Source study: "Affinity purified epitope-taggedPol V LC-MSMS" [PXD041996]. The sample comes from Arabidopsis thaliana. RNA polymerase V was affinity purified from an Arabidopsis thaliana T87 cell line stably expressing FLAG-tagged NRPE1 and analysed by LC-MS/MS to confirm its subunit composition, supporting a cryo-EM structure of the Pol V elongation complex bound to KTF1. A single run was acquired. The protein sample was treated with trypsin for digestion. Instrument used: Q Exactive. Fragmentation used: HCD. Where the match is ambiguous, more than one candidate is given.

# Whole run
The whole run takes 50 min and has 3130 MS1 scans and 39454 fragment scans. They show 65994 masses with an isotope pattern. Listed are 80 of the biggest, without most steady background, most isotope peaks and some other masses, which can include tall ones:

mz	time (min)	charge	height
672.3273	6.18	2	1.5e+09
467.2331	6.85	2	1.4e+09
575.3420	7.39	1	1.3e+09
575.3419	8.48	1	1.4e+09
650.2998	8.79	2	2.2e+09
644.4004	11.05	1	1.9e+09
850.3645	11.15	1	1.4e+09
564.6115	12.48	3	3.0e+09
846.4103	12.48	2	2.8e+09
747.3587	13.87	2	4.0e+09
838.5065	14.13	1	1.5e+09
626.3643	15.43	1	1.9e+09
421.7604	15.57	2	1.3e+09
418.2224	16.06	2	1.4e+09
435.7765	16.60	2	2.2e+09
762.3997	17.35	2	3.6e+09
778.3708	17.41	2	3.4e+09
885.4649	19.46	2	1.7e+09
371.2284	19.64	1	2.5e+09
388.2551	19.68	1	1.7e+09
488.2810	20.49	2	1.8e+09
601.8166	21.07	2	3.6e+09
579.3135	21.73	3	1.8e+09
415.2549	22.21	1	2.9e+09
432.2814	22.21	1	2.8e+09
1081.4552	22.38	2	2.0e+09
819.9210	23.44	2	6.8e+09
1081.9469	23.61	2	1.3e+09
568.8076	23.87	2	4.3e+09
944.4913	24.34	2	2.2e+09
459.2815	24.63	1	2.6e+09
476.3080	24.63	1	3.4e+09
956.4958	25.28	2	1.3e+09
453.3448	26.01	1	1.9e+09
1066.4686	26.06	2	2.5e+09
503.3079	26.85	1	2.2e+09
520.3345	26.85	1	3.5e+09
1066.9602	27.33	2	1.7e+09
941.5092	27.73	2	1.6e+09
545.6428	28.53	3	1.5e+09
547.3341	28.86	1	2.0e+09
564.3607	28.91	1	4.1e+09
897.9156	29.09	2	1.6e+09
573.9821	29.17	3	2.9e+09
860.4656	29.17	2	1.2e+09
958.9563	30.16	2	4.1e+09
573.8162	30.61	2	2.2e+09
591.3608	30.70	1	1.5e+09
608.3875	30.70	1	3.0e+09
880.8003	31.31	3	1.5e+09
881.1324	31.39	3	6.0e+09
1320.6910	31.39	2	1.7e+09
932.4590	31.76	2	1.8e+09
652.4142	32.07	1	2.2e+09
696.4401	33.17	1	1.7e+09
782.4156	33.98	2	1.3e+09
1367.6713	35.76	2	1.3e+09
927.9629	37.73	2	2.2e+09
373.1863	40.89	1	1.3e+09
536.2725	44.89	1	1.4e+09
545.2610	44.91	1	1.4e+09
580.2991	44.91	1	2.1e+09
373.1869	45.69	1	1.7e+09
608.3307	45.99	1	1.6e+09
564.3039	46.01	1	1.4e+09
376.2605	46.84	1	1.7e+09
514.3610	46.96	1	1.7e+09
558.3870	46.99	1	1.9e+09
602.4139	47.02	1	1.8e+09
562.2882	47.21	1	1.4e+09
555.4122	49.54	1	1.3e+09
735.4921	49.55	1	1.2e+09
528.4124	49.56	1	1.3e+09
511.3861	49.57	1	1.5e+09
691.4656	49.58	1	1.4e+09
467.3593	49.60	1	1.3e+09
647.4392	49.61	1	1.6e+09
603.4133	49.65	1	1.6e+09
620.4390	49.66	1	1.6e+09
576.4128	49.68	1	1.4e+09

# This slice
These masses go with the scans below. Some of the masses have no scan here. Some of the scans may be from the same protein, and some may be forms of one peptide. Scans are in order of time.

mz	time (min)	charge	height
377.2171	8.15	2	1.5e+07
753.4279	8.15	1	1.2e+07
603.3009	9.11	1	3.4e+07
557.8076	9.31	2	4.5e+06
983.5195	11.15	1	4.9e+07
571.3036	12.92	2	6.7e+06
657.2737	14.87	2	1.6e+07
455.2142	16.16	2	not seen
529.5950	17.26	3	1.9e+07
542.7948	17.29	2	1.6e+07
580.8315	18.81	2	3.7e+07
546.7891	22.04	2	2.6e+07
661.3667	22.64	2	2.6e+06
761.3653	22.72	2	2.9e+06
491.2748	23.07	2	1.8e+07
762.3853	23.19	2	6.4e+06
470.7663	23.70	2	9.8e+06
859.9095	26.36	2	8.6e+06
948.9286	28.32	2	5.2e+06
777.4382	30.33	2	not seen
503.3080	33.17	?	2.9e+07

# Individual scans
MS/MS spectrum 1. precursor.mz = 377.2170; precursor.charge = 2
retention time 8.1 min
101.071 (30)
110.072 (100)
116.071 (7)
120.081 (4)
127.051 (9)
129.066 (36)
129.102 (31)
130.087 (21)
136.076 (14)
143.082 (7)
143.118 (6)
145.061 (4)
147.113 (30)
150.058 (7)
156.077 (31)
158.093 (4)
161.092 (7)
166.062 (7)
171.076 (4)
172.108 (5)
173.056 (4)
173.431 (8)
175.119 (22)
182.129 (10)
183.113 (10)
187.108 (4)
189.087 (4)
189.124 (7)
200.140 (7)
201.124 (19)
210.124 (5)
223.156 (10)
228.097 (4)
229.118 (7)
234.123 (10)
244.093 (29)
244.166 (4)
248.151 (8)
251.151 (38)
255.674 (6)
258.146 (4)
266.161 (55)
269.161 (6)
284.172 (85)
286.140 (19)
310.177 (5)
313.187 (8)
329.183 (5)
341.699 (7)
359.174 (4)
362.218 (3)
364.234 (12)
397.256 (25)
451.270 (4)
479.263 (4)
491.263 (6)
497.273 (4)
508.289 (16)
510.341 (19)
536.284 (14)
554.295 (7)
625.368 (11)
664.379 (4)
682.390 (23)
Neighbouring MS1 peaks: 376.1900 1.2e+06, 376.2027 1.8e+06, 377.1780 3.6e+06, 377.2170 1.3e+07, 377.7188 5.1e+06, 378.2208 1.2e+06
First choice: AGDLLHK, 0.99
Peak annotations: 147.113 = y1 | 284.172 = y2 | 397.256 = y3 | 510.341 = y4 | 255.674 = y4 2+ | 625.368 = y5 | 313.187 = y5 2+ | 682.390 = y6 | 341.699 = y6 2+ | 129.066 = b2 | 244.093 = b3 | 129.102 = y1-H2O | 130.087 = y1-NH3 | 266.161 = y2-H2O | 664.379 = y6-H2O | 101.071 = a2 | 145.061 = internal GD-CO | 173.056 = internal GD | 201.124 = internal DL-CO | 223.156 = internal LH-CO | 229.118 = internal DL | 251.151 = internal LH | 286.140 = internal GDL | 364.234 = internal LLH | 479.263 = internal DLLH | 110.072 = imm(H)

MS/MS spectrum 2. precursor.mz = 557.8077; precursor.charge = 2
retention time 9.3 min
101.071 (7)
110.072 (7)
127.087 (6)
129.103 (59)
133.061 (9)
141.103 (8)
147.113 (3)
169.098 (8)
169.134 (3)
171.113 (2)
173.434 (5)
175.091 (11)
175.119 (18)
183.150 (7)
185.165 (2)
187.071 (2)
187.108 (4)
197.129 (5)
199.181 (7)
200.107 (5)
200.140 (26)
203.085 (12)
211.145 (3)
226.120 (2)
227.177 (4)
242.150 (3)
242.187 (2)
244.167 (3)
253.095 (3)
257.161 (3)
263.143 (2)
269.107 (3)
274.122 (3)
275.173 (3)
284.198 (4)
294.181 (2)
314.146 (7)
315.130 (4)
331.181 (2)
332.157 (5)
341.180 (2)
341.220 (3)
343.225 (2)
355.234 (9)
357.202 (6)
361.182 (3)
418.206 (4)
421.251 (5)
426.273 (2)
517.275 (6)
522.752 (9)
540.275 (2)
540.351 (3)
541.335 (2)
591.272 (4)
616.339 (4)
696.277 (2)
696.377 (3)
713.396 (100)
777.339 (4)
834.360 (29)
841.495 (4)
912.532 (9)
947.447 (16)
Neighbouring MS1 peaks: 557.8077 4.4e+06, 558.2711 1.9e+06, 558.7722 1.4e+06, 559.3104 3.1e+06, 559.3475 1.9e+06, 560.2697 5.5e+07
First choice: AMAKPVVGADR, 0.99
Peak annotations: 175.119 = y1 | 361.182 = y3 | 418.206 = y4 | 517.275 = y5 | 616.339 = y6 | 713.396 = y7 | 357.202 = y7 2+ | 841.495 = y8 | 421.251 = y8 2+ | 912.532 = y9 | 203.085 = b2 | 274.122 = b3 | 696.377 = y7-NH3 | 175.091 = a2 | 331.181 = internal MAK

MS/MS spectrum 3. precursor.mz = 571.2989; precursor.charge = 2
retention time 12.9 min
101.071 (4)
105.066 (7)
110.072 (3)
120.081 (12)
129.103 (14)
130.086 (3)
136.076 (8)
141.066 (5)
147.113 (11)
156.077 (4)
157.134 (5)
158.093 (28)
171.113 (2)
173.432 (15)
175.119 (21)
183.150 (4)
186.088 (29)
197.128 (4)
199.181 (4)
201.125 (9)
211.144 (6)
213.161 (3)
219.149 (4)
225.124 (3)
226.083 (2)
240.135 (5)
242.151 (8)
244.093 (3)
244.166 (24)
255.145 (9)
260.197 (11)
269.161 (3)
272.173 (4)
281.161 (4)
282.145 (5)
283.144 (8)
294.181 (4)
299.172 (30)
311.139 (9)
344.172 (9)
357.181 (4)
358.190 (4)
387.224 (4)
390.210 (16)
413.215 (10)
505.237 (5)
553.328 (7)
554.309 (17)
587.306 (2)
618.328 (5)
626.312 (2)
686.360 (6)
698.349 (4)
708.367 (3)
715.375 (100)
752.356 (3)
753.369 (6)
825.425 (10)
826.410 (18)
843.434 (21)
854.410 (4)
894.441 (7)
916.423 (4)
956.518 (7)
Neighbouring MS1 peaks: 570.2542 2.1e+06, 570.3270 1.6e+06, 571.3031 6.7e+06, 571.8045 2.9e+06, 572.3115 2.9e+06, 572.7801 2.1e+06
First choice: NAIQPLDQSR, 0.90
Peak annotations: 175.119 = y1 | 390.210 = y3 | 505.237 = y4 | 618.328 = y5 | 715.375 = y6 | 358.190 = y6 2+ | 843.434 = y7 | 956.518 = y8 | 186.088 = b2 | 299.172 = b3 | 698.349 = y6-NH3 | 825.425 = y7-H2O | 826.410 = y7-NH3 | 413.215 = y7-H2O 2+ | 281.161 = b3-H2O | 282.145 = b3-NH3 | 158.093 = a2 | 183.150 = internal PL-CO | 211.144 = internal PL | 242.151 = internal IQ | 244.093 = internal DQ | 357.181 = internal LDQ | 101.071 = imm(Q)

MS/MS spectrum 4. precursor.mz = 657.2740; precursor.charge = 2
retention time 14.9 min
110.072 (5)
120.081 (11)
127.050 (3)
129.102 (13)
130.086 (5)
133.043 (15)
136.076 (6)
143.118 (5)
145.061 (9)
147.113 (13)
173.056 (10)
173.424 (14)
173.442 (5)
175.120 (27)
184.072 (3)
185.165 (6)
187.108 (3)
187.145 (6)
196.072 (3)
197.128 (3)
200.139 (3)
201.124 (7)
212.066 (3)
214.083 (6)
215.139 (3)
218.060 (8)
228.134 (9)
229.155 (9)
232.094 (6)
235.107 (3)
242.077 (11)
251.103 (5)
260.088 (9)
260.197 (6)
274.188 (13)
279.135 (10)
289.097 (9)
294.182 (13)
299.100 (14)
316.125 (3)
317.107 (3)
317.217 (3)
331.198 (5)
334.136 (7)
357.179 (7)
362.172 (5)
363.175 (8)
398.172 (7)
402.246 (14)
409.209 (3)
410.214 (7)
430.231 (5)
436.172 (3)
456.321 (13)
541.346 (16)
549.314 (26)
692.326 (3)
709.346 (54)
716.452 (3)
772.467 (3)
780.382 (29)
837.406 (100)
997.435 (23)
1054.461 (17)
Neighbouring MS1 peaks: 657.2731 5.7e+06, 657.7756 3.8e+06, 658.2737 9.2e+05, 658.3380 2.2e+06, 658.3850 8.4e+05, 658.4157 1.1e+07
First choice: DGSGC(cam)GAC(cam)FQVR, 0.99
Peak annotations: 175.120 = y1 | 274.188 = y2 | 402.246 = y3 | 549.314 = y4 | 709.346 = y5 | 780.382 = y6 | 837.406 = y7 | 997.435 = y8 | 1054.461 = y9 | 173.056 = b2 | 260.088 = b3 | 317.107 = b4 | 692.326 = y5-NH3 | 242.077 = b3-H2O | 299.100 = b4-H2O | 145.061 = a2 | 232.094 = a3 | 200.139 = internal QV-CO | 218.060 = internal GC(cam) | 228.134 = internal QV | 289.097 = internal C(cam)GA | 120.081 = imm(F) | 133.043 = imm(C(cam))

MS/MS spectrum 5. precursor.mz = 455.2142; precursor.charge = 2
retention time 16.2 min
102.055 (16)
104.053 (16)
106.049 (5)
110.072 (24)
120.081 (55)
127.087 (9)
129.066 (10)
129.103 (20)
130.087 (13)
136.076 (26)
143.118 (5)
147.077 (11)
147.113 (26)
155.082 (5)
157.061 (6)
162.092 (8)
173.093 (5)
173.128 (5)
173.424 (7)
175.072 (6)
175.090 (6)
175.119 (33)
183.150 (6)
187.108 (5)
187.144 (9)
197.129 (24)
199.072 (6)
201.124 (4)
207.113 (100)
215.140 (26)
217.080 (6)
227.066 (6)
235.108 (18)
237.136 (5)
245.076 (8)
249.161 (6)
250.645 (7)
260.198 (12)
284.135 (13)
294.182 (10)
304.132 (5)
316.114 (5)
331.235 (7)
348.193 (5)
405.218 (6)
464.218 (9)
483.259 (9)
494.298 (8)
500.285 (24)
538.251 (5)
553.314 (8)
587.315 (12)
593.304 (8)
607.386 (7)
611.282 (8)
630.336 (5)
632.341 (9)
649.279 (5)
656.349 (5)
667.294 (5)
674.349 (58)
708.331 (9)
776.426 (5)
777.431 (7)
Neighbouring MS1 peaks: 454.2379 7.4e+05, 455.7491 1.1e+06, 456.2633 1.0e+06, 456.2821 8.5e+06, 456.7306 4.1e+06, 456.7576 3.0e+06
First choice: ELEDEFK, 0.95
Peak annotations: 147.113 = y1 | 294.182 = y2 | 538.251 = y4 | 667.294 = y5 | 129.103 = y1-H2O | 130.087 = y1-NH3 | 405.218 = y3-H2O | 649.279 = y5-H2O | 102.055 = a1 | 215.140 = a2 | 120.081 = imm(F)

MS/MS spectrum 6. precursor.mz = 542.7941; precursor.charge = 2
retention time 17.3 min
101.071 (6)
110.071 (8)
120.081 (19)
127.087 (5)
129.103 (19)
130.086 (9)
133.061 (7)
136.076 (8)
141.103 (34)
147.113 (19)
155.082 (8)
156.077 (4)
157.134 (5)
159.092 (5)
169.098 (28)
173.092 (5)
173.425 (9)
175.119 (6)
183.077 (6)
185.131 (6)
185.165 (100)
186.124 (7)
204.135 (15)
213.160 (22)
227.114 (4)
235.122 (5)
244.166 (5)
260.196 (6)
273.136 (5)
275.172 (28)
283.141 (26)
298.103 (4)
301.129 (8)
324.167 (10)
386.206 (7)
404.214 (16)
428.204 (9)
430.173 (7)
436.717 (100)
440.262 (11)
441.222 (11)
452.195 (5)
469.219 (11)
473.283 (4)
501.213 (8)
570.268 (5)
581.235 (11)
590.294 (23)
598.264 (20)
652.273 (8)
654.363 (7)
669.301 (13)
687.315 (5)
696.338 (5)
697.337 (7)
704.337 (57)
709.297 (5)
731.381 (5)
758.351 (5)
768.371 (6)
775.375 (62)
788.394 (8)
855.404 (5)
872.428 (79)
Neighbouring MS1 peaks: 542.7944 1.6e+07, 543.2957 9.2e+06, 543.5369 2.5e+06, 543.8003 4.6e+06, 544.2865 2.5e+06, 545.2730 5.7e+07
First choice: VLPANWEAGK, 0.99
Peak annotations: 147.113 = y1 | 204.135 = y2 | 275.172 = y3 | 404.214 = y4 | 590.294 = y5 | 704.337 = y6 | 775.375 = y7 | 872.428 = y8 | 436.717 = y8 2+ | 213.160 = b2 | 129.103 = y1-H2O | 130.086 = y1-NH3 | 186.124 = y2-H2O | 386.206 = y4-H2O | 687.315 = y6-NH3 | 758.351 = y7-NH3 | 855.404 = y8-NH3 | 428.204 = y8-NH3 2+ | 185.165 = a2 | 141.103 = internal PA-CO | 169.098 = internal PA | 273.136 = internal NW-CO | 283.141 = internal PAN | 301.129 = internal NW | 430.173 = internal NWE | 469.219 = internal PANW | 501.213 = internal ANWE | 598.264 = internal PANWE | 669.301 = internal PANWEA | 159.092 = imm(W)

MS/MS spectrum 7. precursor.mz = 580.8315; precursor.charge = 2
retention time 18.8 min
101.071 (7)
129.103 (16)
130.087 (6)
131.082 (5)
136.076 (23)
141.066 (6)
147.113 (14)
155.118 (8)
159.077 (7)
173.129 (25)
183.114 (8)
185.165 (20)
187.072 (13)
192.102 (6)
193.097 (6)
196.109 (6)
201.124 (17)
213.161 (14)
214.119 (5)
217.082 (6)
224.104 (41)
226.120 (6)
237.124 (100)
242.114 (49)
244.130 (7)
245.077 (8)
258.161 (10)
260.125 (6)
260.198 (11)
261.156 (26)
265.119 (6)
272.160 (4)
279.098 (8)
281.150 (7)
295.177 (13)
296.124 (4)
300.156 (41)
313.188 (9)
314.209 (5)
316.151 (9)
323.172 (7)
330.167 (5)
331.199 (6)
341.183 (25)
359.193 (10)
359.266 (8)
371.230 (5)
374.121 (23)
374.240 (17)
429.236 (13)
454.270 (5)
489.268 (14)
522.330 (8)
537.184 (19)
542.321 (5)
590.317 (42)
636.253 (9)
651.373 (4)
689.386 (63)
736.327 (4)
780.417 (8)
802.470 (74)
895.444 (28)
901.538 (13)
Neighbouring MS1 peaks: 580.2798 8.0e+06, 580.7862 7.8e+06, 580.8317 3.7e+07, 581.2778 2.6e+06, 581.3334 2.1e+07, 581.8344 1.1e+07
First choice: GTTVIVTDLNK, 0.99
Peak annotations: 147.113 = y1 | 261.156 = y2 | 374.240 = y3 | 489.268 = y4 | 590.317 = y5 | 689.386 = y6 | 802.470 = y7 | 901.538 = y8 | 159.077 = b2 | 260.125 = b3 | 359.193 = b4 | 129.103 = y1-H2O | 130.087 = y1-NH3 | 244.130 = y2-NH3 | 141.066 = b2-H2O | 242.114 = b3-H2O | 341.183 = b4-H2O | 454.270 = b5-H2O | 131.082 = a2 | 331.199 = a4 | 314.209 = internal TVI | 316.151 = internal VTD | 330.167 = internal TDL | 429.236 = internal IVTD
Apparently also in the isolation window: TYDEEYVLK (2+, m/z 580.28): 260.198 = y2 | 265.119 = b2 | 359.266 = y3 | 522.330 = y4 | 651.373 = y5 | 780.417 = y6 | 895.444 = y7

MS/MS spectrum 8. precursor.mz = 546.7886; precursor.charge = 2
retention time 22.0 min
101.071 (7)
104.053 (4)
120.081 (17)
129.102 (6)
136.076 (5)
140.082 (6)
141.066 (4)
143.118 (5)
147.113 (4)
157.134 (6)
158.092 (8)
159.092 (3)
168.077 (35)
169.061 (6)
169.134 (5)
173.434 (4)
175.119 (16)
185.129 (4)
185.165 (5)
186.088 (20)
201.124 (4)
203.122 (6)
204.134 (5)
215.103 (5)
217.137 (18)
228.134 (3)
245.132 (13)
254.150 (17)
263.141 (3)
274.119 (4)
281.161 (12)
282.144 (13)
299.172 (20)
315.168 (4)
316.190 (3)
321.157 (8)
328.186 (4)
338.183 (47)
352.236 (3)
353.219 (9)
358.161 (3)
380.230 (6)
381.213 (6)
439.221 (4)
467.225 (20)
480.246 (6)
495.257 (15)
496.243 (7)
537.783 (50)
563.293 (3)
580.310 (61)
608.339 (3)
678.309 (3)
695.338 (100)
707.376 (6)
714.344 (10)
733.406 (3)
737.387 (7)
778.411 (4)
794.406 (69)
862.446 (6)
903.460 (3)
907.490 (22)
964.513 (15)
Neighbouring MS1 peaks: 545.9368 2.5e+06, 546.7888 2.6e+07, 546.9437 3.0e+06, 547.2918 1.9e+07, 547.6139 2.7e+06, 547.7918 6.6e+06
First choice: QGIVDIEYR, 0.99
Peak annotations: 175.119 = y1 | 338.183 = y2 | 467.225 = y3 | 580.310 = y4 | 695.338 = y5 | 794.406 = y6 | 907.490 = y7 | 964.513 = y8 | 186.088 = b2 | 299.172 = b3 | 321.157 = y2-NH3 | 678.309 = y5-NH3 | 168.077 = b2-H2O | 169.061 = b2-NH3 | 281.161 = b3-H2O | 282.144 = b3-NH3 | 380.230 = b4-H2O | 381.213 = b4-NH3 | 495.257 = b5-H2O | 496.243 = b5-NH3 | 608.339 = b6-H2O | 737.387 = b7-H2O | 101.071 = a1 | 158.092 = a2 | 537.783 = prec-H2O 2+ | 215.103 = internal VD | 328.186 = internal IVD | 358.161 = internal DIE | 136.076 = imm(Y)

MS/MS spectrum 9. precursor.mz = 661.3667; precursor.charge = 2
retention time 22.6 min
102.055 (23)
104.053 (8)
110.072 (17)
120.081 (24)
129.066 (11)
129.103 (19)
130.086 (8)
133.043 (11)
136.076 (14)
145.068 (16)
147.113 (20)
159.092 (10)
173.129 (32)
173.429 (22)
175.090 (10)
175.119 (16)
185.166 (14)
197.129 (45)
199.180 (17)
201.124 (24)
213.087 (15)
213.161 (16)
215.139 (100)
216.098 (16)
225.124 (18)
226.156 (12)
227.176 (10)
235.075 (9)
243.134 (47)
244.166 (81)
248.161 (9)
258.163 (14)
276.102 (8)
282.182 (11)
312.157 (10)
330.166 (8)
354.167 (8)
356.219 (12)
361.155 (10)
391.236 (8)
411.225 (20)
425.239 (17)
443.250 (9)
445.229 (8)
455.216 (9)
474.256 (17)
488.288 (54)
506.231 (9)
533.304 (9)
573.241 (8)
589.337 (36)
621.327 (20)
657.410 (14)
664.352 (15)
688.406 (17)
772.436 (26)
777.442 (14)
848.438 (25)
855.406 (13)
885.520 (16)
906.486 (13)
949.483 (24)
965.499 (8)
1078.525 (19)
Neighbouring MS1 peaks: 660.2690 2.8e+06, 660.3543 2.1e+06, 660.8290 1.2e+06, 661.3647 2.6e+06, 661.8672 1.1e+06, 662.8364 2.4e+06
First choice: ISSSGLISIESTK, 0.90
Peak annotations: 147.113 = y1 | 248.161 = y2 | 664.352 = y6 | 777.442 = y7 | 201.124 = b2 | 129.103 = y1-H2O | 130.086 = y1-NH3 | 173.129 = a2 | 102.055 = imm(E)

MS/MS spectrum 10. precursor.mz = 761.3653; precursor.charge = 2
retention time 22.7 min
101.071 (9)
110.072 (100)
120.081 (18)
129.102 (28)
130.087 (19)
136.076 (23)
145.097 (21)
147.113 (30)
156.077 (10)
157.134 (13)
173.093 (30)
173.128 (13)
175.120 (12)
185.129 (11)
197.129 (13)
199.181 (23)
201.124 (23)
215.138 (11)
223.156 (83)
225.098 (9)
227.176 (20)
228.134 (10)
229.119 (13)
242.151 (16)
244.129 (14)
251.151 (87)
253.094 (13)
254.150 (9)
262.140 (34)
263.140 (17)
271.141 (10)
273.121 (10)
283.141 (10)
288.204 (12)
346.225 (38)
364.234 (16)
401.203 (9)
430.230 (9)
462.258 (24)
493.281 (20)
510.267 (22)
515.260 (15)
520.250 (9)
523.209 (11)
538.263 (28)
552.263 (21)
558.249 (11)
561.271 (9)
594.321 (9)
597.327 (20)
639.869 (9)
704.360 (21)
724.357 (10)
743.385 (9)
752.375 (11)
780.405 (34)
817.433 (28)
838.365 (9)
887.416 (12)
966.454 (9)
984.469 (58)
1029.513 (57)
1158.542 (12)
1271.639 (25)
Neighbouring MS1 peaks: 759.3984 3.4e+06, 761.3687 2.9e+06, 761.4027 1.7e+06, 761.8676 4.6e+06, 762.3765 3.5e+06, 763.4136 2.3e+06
First choice: TALDHPYFDSLDK, 0.99
Peak annotations: 147.113 = y1 | 262.140 = y2 | 462.258 = y4 | 724.357 = y6 | 887.416 = y7 | 984.469 = y8 | 561.271 = y9 2+ | 173.093 = b2 | 401.203 = b4 | 538.263 = b5 | 129.102 = y1-H2O | 130.087 = y1-NH3 | 244.129 = y2-H2O | 966.454 = y8-H2O | 552.263 = y9-H2O 2+ | 520.250 = b5-H2O | 145.097 = a2 | 510.267 = a5 | 110.072 = imm(H) | 120.081 = imm(F) | 136.076 = imm(Y)

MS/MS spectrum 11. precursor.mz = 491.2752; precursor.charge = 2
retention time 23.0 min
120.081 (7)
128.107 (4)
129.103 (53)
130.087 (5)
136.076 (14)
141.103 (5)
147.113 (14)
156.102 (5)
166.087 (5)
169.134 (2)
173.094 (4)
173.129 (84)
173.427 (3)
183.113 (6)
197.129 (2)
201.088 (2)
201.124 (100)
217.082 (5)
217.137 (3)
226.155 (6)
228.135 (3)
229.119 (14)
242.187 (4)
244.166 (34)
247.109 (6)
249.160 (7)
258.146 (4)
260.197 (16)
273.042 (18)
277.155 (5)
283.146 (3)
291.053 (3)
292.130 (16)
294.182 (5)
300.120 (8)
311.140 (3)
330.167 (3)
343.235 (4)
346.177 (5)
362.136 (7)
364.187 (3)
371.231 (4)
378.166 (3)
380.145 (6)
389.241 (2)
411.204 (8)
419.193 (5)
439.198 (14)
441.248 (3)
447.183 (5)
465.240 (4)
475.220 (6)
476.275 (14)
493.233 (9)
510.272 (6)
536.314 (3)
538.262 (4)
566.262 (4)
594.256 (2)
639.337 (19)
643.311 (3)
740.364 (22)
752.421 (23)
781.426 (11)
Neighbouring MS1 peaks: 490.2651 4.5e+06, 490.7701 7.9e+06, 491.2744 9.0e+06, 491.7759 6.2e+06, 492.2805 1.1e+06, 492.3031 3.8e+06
First choice: SIGAYFVPK, 0.80; alternatively DILYSEIK with an M+1 precursor, 0.05
Peak annotations (first sequence): 147.113 = y1 | 244.166 = y2 | 343.235 = y3 | 781.426 = y7 | 201.124 = b2 | 258.146 = b3 | 129.103 = y1-H2O | 130.087 = y1-NH3 | 226.155 = y2-H2O | 183.113 = b2-H2O | 173.129 = a2 | 169.134 = internal VP-CO | 197.129 = internal VP | 283.146 = internal YF-CO | 292.130 = internal GAY | 311.140 = internal YF | 439.198 = internal GAYF | 120.081 = imm(F) | 136.076 = imm(Y)

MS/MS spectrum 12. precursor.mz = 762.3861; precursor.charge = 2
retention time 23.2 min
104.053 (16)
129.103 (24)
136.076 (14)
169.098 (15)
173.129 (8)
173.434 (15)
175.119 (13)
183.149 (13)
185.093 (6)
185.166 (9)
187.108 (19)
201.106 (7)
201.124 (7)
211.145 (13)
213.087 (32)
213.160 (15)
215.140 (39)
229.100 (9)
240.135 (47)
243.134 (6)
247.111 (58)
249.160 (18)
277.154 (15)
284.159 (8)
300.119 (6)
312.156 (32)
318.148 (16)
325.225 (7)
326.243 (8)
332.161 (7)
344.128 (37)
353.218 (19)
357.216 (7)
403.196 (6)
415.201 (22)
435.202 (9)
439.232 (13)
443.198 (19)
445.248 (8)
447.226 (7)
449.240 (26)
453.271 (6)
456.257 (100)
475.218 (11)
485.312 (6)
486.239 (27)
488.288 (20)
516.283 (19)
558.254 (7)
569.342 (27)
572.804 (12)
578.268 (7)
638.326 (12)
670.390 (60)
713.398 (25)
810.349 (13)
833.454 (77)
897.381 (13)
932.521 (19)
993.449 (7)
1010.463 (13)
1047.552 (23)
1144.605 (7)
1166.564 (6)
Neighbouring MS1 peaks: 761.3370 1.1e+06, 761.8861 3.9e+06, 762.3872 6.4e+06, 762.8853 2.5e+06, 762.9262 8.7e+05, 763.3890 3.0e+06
First choice: KLDGVLSPYDMER with an M+1 precursor, 0.90
Peak annotations: 175.119 = y1 | 435.202 = y3 | 810.349 = y6 | 897.381 = y7 | 1010.463 = y8 | 1166.564 = y10 | 357.216 = b3 | 993.449 = y8-NH3 | 104.053 = imm(M) | 136.076 = imm(Y)

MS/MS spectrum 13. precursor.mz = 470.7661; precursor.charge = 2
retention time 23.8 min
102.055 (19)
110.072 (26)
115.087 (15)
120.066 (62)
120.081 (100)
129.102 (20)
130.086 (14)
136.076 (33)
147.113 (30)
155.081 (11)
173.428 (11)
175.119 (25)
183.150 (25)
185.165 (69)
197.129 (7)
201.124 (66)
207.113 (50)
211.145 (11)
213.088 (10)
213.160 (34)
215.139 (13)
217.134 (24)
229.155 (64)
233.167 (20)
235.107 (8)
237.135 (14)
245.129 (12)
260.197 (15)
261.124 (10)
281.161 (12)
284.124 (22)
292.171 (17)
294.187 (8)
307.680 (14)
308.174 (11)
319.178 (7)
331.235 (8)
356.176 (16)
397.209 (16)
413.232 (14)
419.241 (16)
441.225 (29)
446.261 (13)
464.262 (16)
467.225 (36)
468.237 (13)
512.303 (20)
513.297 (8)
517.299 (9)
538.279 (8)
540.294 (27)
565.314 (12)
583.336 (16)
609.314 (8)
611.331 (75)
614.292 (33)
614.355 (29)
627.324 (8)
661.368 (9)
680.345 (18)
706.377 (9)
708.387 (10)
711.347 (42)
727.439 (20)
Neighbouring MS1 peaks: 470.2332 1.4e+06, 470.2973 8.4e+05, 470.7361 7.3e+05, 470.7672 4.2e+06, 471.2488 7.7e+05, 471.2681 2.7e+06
First choice: FGVHVAPIT, 0.98
Peak annotations: 120.066 = y1 | 441.225 = b4 | 540.294 = b5 | 611.331 = b6 | 708.387 = b7 | 102.055 = y1-H2O | 215.139 = y2-H2O | 413.232 = a4 | 583.336 = a6 | 308.174 = internal HVA | 110.072 = imm(H) | 120.081 = imm(F)

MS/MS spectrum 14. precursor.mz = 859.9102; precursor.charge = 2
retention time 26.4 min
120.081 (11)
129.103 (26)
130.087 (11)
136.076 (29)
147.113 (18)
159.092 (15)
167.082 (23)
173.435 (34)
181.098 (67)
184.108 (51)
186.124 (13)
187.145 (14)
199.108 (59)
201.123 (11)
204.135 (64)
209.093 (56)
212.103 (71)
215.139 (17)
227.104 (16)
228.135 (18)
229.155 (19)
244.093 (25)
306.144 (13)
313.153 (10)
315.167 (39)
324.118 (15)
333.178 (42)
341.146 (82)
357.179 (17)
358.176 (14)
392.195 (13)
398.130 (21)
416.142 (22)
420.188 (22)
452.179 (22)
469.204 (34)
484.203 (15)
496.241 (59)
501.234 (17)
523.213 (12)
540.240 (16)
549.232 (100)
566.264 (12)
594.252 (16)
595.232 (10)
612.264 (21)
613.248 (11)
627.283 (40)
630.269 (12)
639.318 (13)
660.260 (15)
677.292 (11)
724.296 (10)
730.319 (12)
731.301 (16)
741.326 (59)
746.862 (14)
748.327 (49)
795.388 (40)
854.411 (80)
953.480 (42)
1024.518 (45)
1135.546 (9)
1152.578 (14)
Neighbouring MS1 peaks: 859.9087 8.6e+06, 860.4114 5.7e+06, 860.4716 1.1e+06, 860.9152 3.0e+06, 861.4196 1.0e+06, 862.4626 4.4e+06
First choice: EPPNEQAVLNMYEGK, 0.99
Peak annotations: 147.113 = y1 | 204.135 = y2 | 333.178 = y3 | 496.241 = y4 | 627.283 = y5 | 741.326 = y6 | 854.411 = y7 | 953.480 = y8 | 1024.518 = y9 | 1152.578 = y10 | 746.862 = y13 2+ | 795.388 = y14 2+ | 227.104 = b2 | 129.103 = y1-H2O | 130.087 = y1-NH3 | 186.124 = y2-H2O | 315.167 = y3-H2O | 724.296 = y6-NH3 | 1135.546 = y10-NH3 | 209.093 = b2-H2O | 306.144 = b3-H2O | 420.188 = b4-H2O | 549.232 = b5-H2O | 677.292 = b6-H2O | 748.327 = b7-H2O | 199.108 = a2 | 184.108 = internal PN-CO | 212.103 = internal PN | 228.135 = internal LN | 244.093 = internal NE | 341.146 = internal PNE | 469.204 = internal PNEQ | 540.240 = internal PNEQA | 136.076 = imm(Y)

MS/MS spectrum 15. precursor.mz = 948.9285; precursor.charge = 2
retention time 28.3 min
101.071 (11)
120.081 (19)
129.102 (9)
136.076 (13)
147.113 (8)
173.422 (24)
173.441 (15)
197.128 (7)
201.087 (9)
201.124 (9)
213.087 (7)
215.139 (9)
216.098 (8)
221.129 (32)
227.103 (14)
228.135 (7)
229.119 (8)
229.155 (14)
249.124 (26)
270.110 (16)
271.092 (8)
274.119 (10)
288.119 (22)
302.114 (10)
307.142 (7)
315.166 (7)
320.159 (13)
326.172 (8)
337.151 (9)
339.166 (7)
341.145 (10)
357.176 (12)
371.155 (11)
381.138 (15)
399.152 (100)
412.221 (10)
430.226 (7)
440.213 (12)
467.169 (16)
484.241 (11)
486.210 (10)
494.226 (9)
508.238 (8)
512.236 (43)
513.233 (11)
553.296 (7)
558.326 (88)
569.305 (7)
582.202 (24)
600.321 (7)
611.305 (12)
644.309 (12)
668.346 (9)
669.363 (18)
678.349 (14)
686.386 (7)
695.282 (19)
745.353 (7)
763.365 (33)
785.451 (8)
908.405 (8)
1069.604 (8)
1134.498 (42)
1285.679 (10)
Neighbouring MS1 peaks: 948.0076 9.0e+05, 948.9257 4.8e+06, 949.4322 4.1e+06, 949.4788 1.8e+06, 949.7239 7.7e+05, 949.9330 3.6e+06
First choice: TFAESNLPENVLDC(cam)C(cam)K, 0.99
Peak annotations: 147.113 = y1 | 307.142 = y2 | 467.169 = y3 | 582.202 = y4 | 695.282 = y5 | 908.405 = y7 | 1134.498 = y9 | 249.124 = b2 | 320.159 = b3 | 763.365 = b7 | 129.102 = y1-H2O | 745.353 = b7-H2O | 221.129 = a2 | 270.110 = internal AES-H2O | 288.119 = internal AES | 315.166 = internal SNL | 341.145 = internal PEN | 412.221 = internal SNLP | 440.213 = internal PENV | 553.296 = internal PENVL | 120.081 = imm(F)

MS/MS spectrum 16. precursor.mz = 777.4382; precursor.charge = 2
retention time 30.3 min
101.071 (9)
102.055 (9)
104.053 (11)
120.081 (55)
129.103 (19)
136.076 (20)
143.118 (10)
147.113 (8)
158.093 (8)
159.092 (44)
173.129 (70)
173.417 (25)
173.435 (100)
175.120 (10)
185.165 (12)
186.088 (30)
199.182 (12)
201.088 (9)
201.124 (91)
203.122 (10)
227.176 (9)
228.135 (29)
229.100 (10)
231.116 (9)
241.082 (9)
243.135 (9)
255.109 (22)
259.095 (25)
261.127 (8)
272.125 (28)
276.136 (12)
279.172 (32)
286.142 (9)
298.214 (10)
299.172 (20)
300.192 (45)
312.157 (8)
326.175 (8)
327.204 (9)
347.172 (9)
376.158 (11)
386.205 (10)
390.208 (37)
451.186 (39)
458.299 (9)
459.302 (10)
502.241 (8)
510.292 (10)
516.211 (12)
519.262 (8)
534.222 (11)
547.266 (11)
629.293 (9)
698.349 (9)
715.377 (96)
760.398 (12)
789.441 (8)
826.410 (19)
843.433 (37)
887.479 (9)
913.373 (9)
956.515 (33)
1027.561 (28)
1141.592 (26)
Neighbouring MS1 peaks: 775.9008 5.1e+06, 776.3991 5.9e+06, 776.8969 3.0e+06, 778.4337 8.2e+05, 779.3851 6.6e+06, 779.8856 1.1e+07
Compared with scan 3, the neutral mass is about 412.28 Da heavier. Recurring here: scan 3's y1, y3, y6, y7 and y8.
First choice: SLVINAIQPLDQSR, 0.99
Peak annotations: 175.120 = y1 | 390.208 = y3 | 715.377 = y6 | 843.433 = y7 | 956.515 = y8 | 1027.561 = y9 | 1141.592 = y10 | 201.124 = b2 | 300.192 = b3 | 158.093 = y1-NH3 | 698.349 = y6-NH3 | 826.410 = y7-NH3 | 510.292 = b5-NH3 | 173.129 = a2 | 299.172 = internal INA | 327.204 = internal VIN | 101.071 = imm(Q)

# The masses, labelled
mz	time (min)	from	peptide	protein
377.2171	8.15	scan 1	AGDLLHK	JAL34
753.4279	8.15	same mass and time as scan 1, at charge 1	AGDLLHK	JAL34
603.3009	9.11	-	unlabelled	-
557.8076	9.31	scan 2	AMAKPVVGADR	EXLA2
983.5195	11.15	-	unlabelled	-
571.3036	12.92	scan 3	NAIQPLDQSR	PFD2
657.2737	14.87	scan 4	DGSGC(cam)GAC(cam)FQVR	EXLA2
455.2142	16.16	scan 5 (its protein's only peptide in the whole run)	ELEDEFK	RSZ21 (rests on one peptide)
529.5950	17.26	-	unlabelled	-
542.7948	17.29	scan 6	VLPANWEAGK	EXLA2
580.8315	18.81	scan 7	GTTVIVTDLNK	EXLA2
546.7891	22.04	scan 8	QGIVDIEYR	EXLA2
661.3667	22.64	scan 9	ISSSGLISIESTK	At1g10490
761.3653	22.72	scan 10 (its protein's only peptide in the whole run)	TALDHPYFDSLDK	CDKB1-1 (rests on one peptide)
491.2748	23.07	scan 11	SIGAYFVPK (uncertain)	JAL34, if the peptide is right
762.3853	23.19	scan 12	KLDGVLSPYDMER with an M+1 precursor	At1g10490
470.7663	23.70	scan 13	FGVHVAPIT	JAL34
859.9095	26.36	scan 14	EPPNEQAVLNMYEGK	PFD2
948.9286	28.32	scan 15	TFAESNLPENVLDC(cam)C(cam)K	RH5
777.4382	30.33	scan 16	SLVINAIQPLDQSR	PFD2
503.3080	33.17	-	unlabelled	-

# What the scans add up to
- Scans 1 and 13: 2 peptides of Jacalin-related lectin 34 (JAL34, O04310). These scans cover residues 689-704 of its 705 residues. Scan 11 may belong here too.
- Scans 2, 4, 6, 7 and 8: 5 peptides of Expansin-like A2 (EXLA2, Q9SVE5). These scans cover residues 69-80, 91-101, 116-126, 131-139 and 231-240 of its 265 residues.
- Scans 3, 14 and 16: 3 peptides of Prefoldin subunit 2 (PFD2, Q9LJ98). These scans cover residues 12-26 and 48-61 of its 148 residues.
- Scans 9 and 12: 2 peptides of RNA cytidine acetyltransferase 1 (At1g10490, Q9XIK4). These scans cover residues 817-829 and 983-995 of its 1028 residues.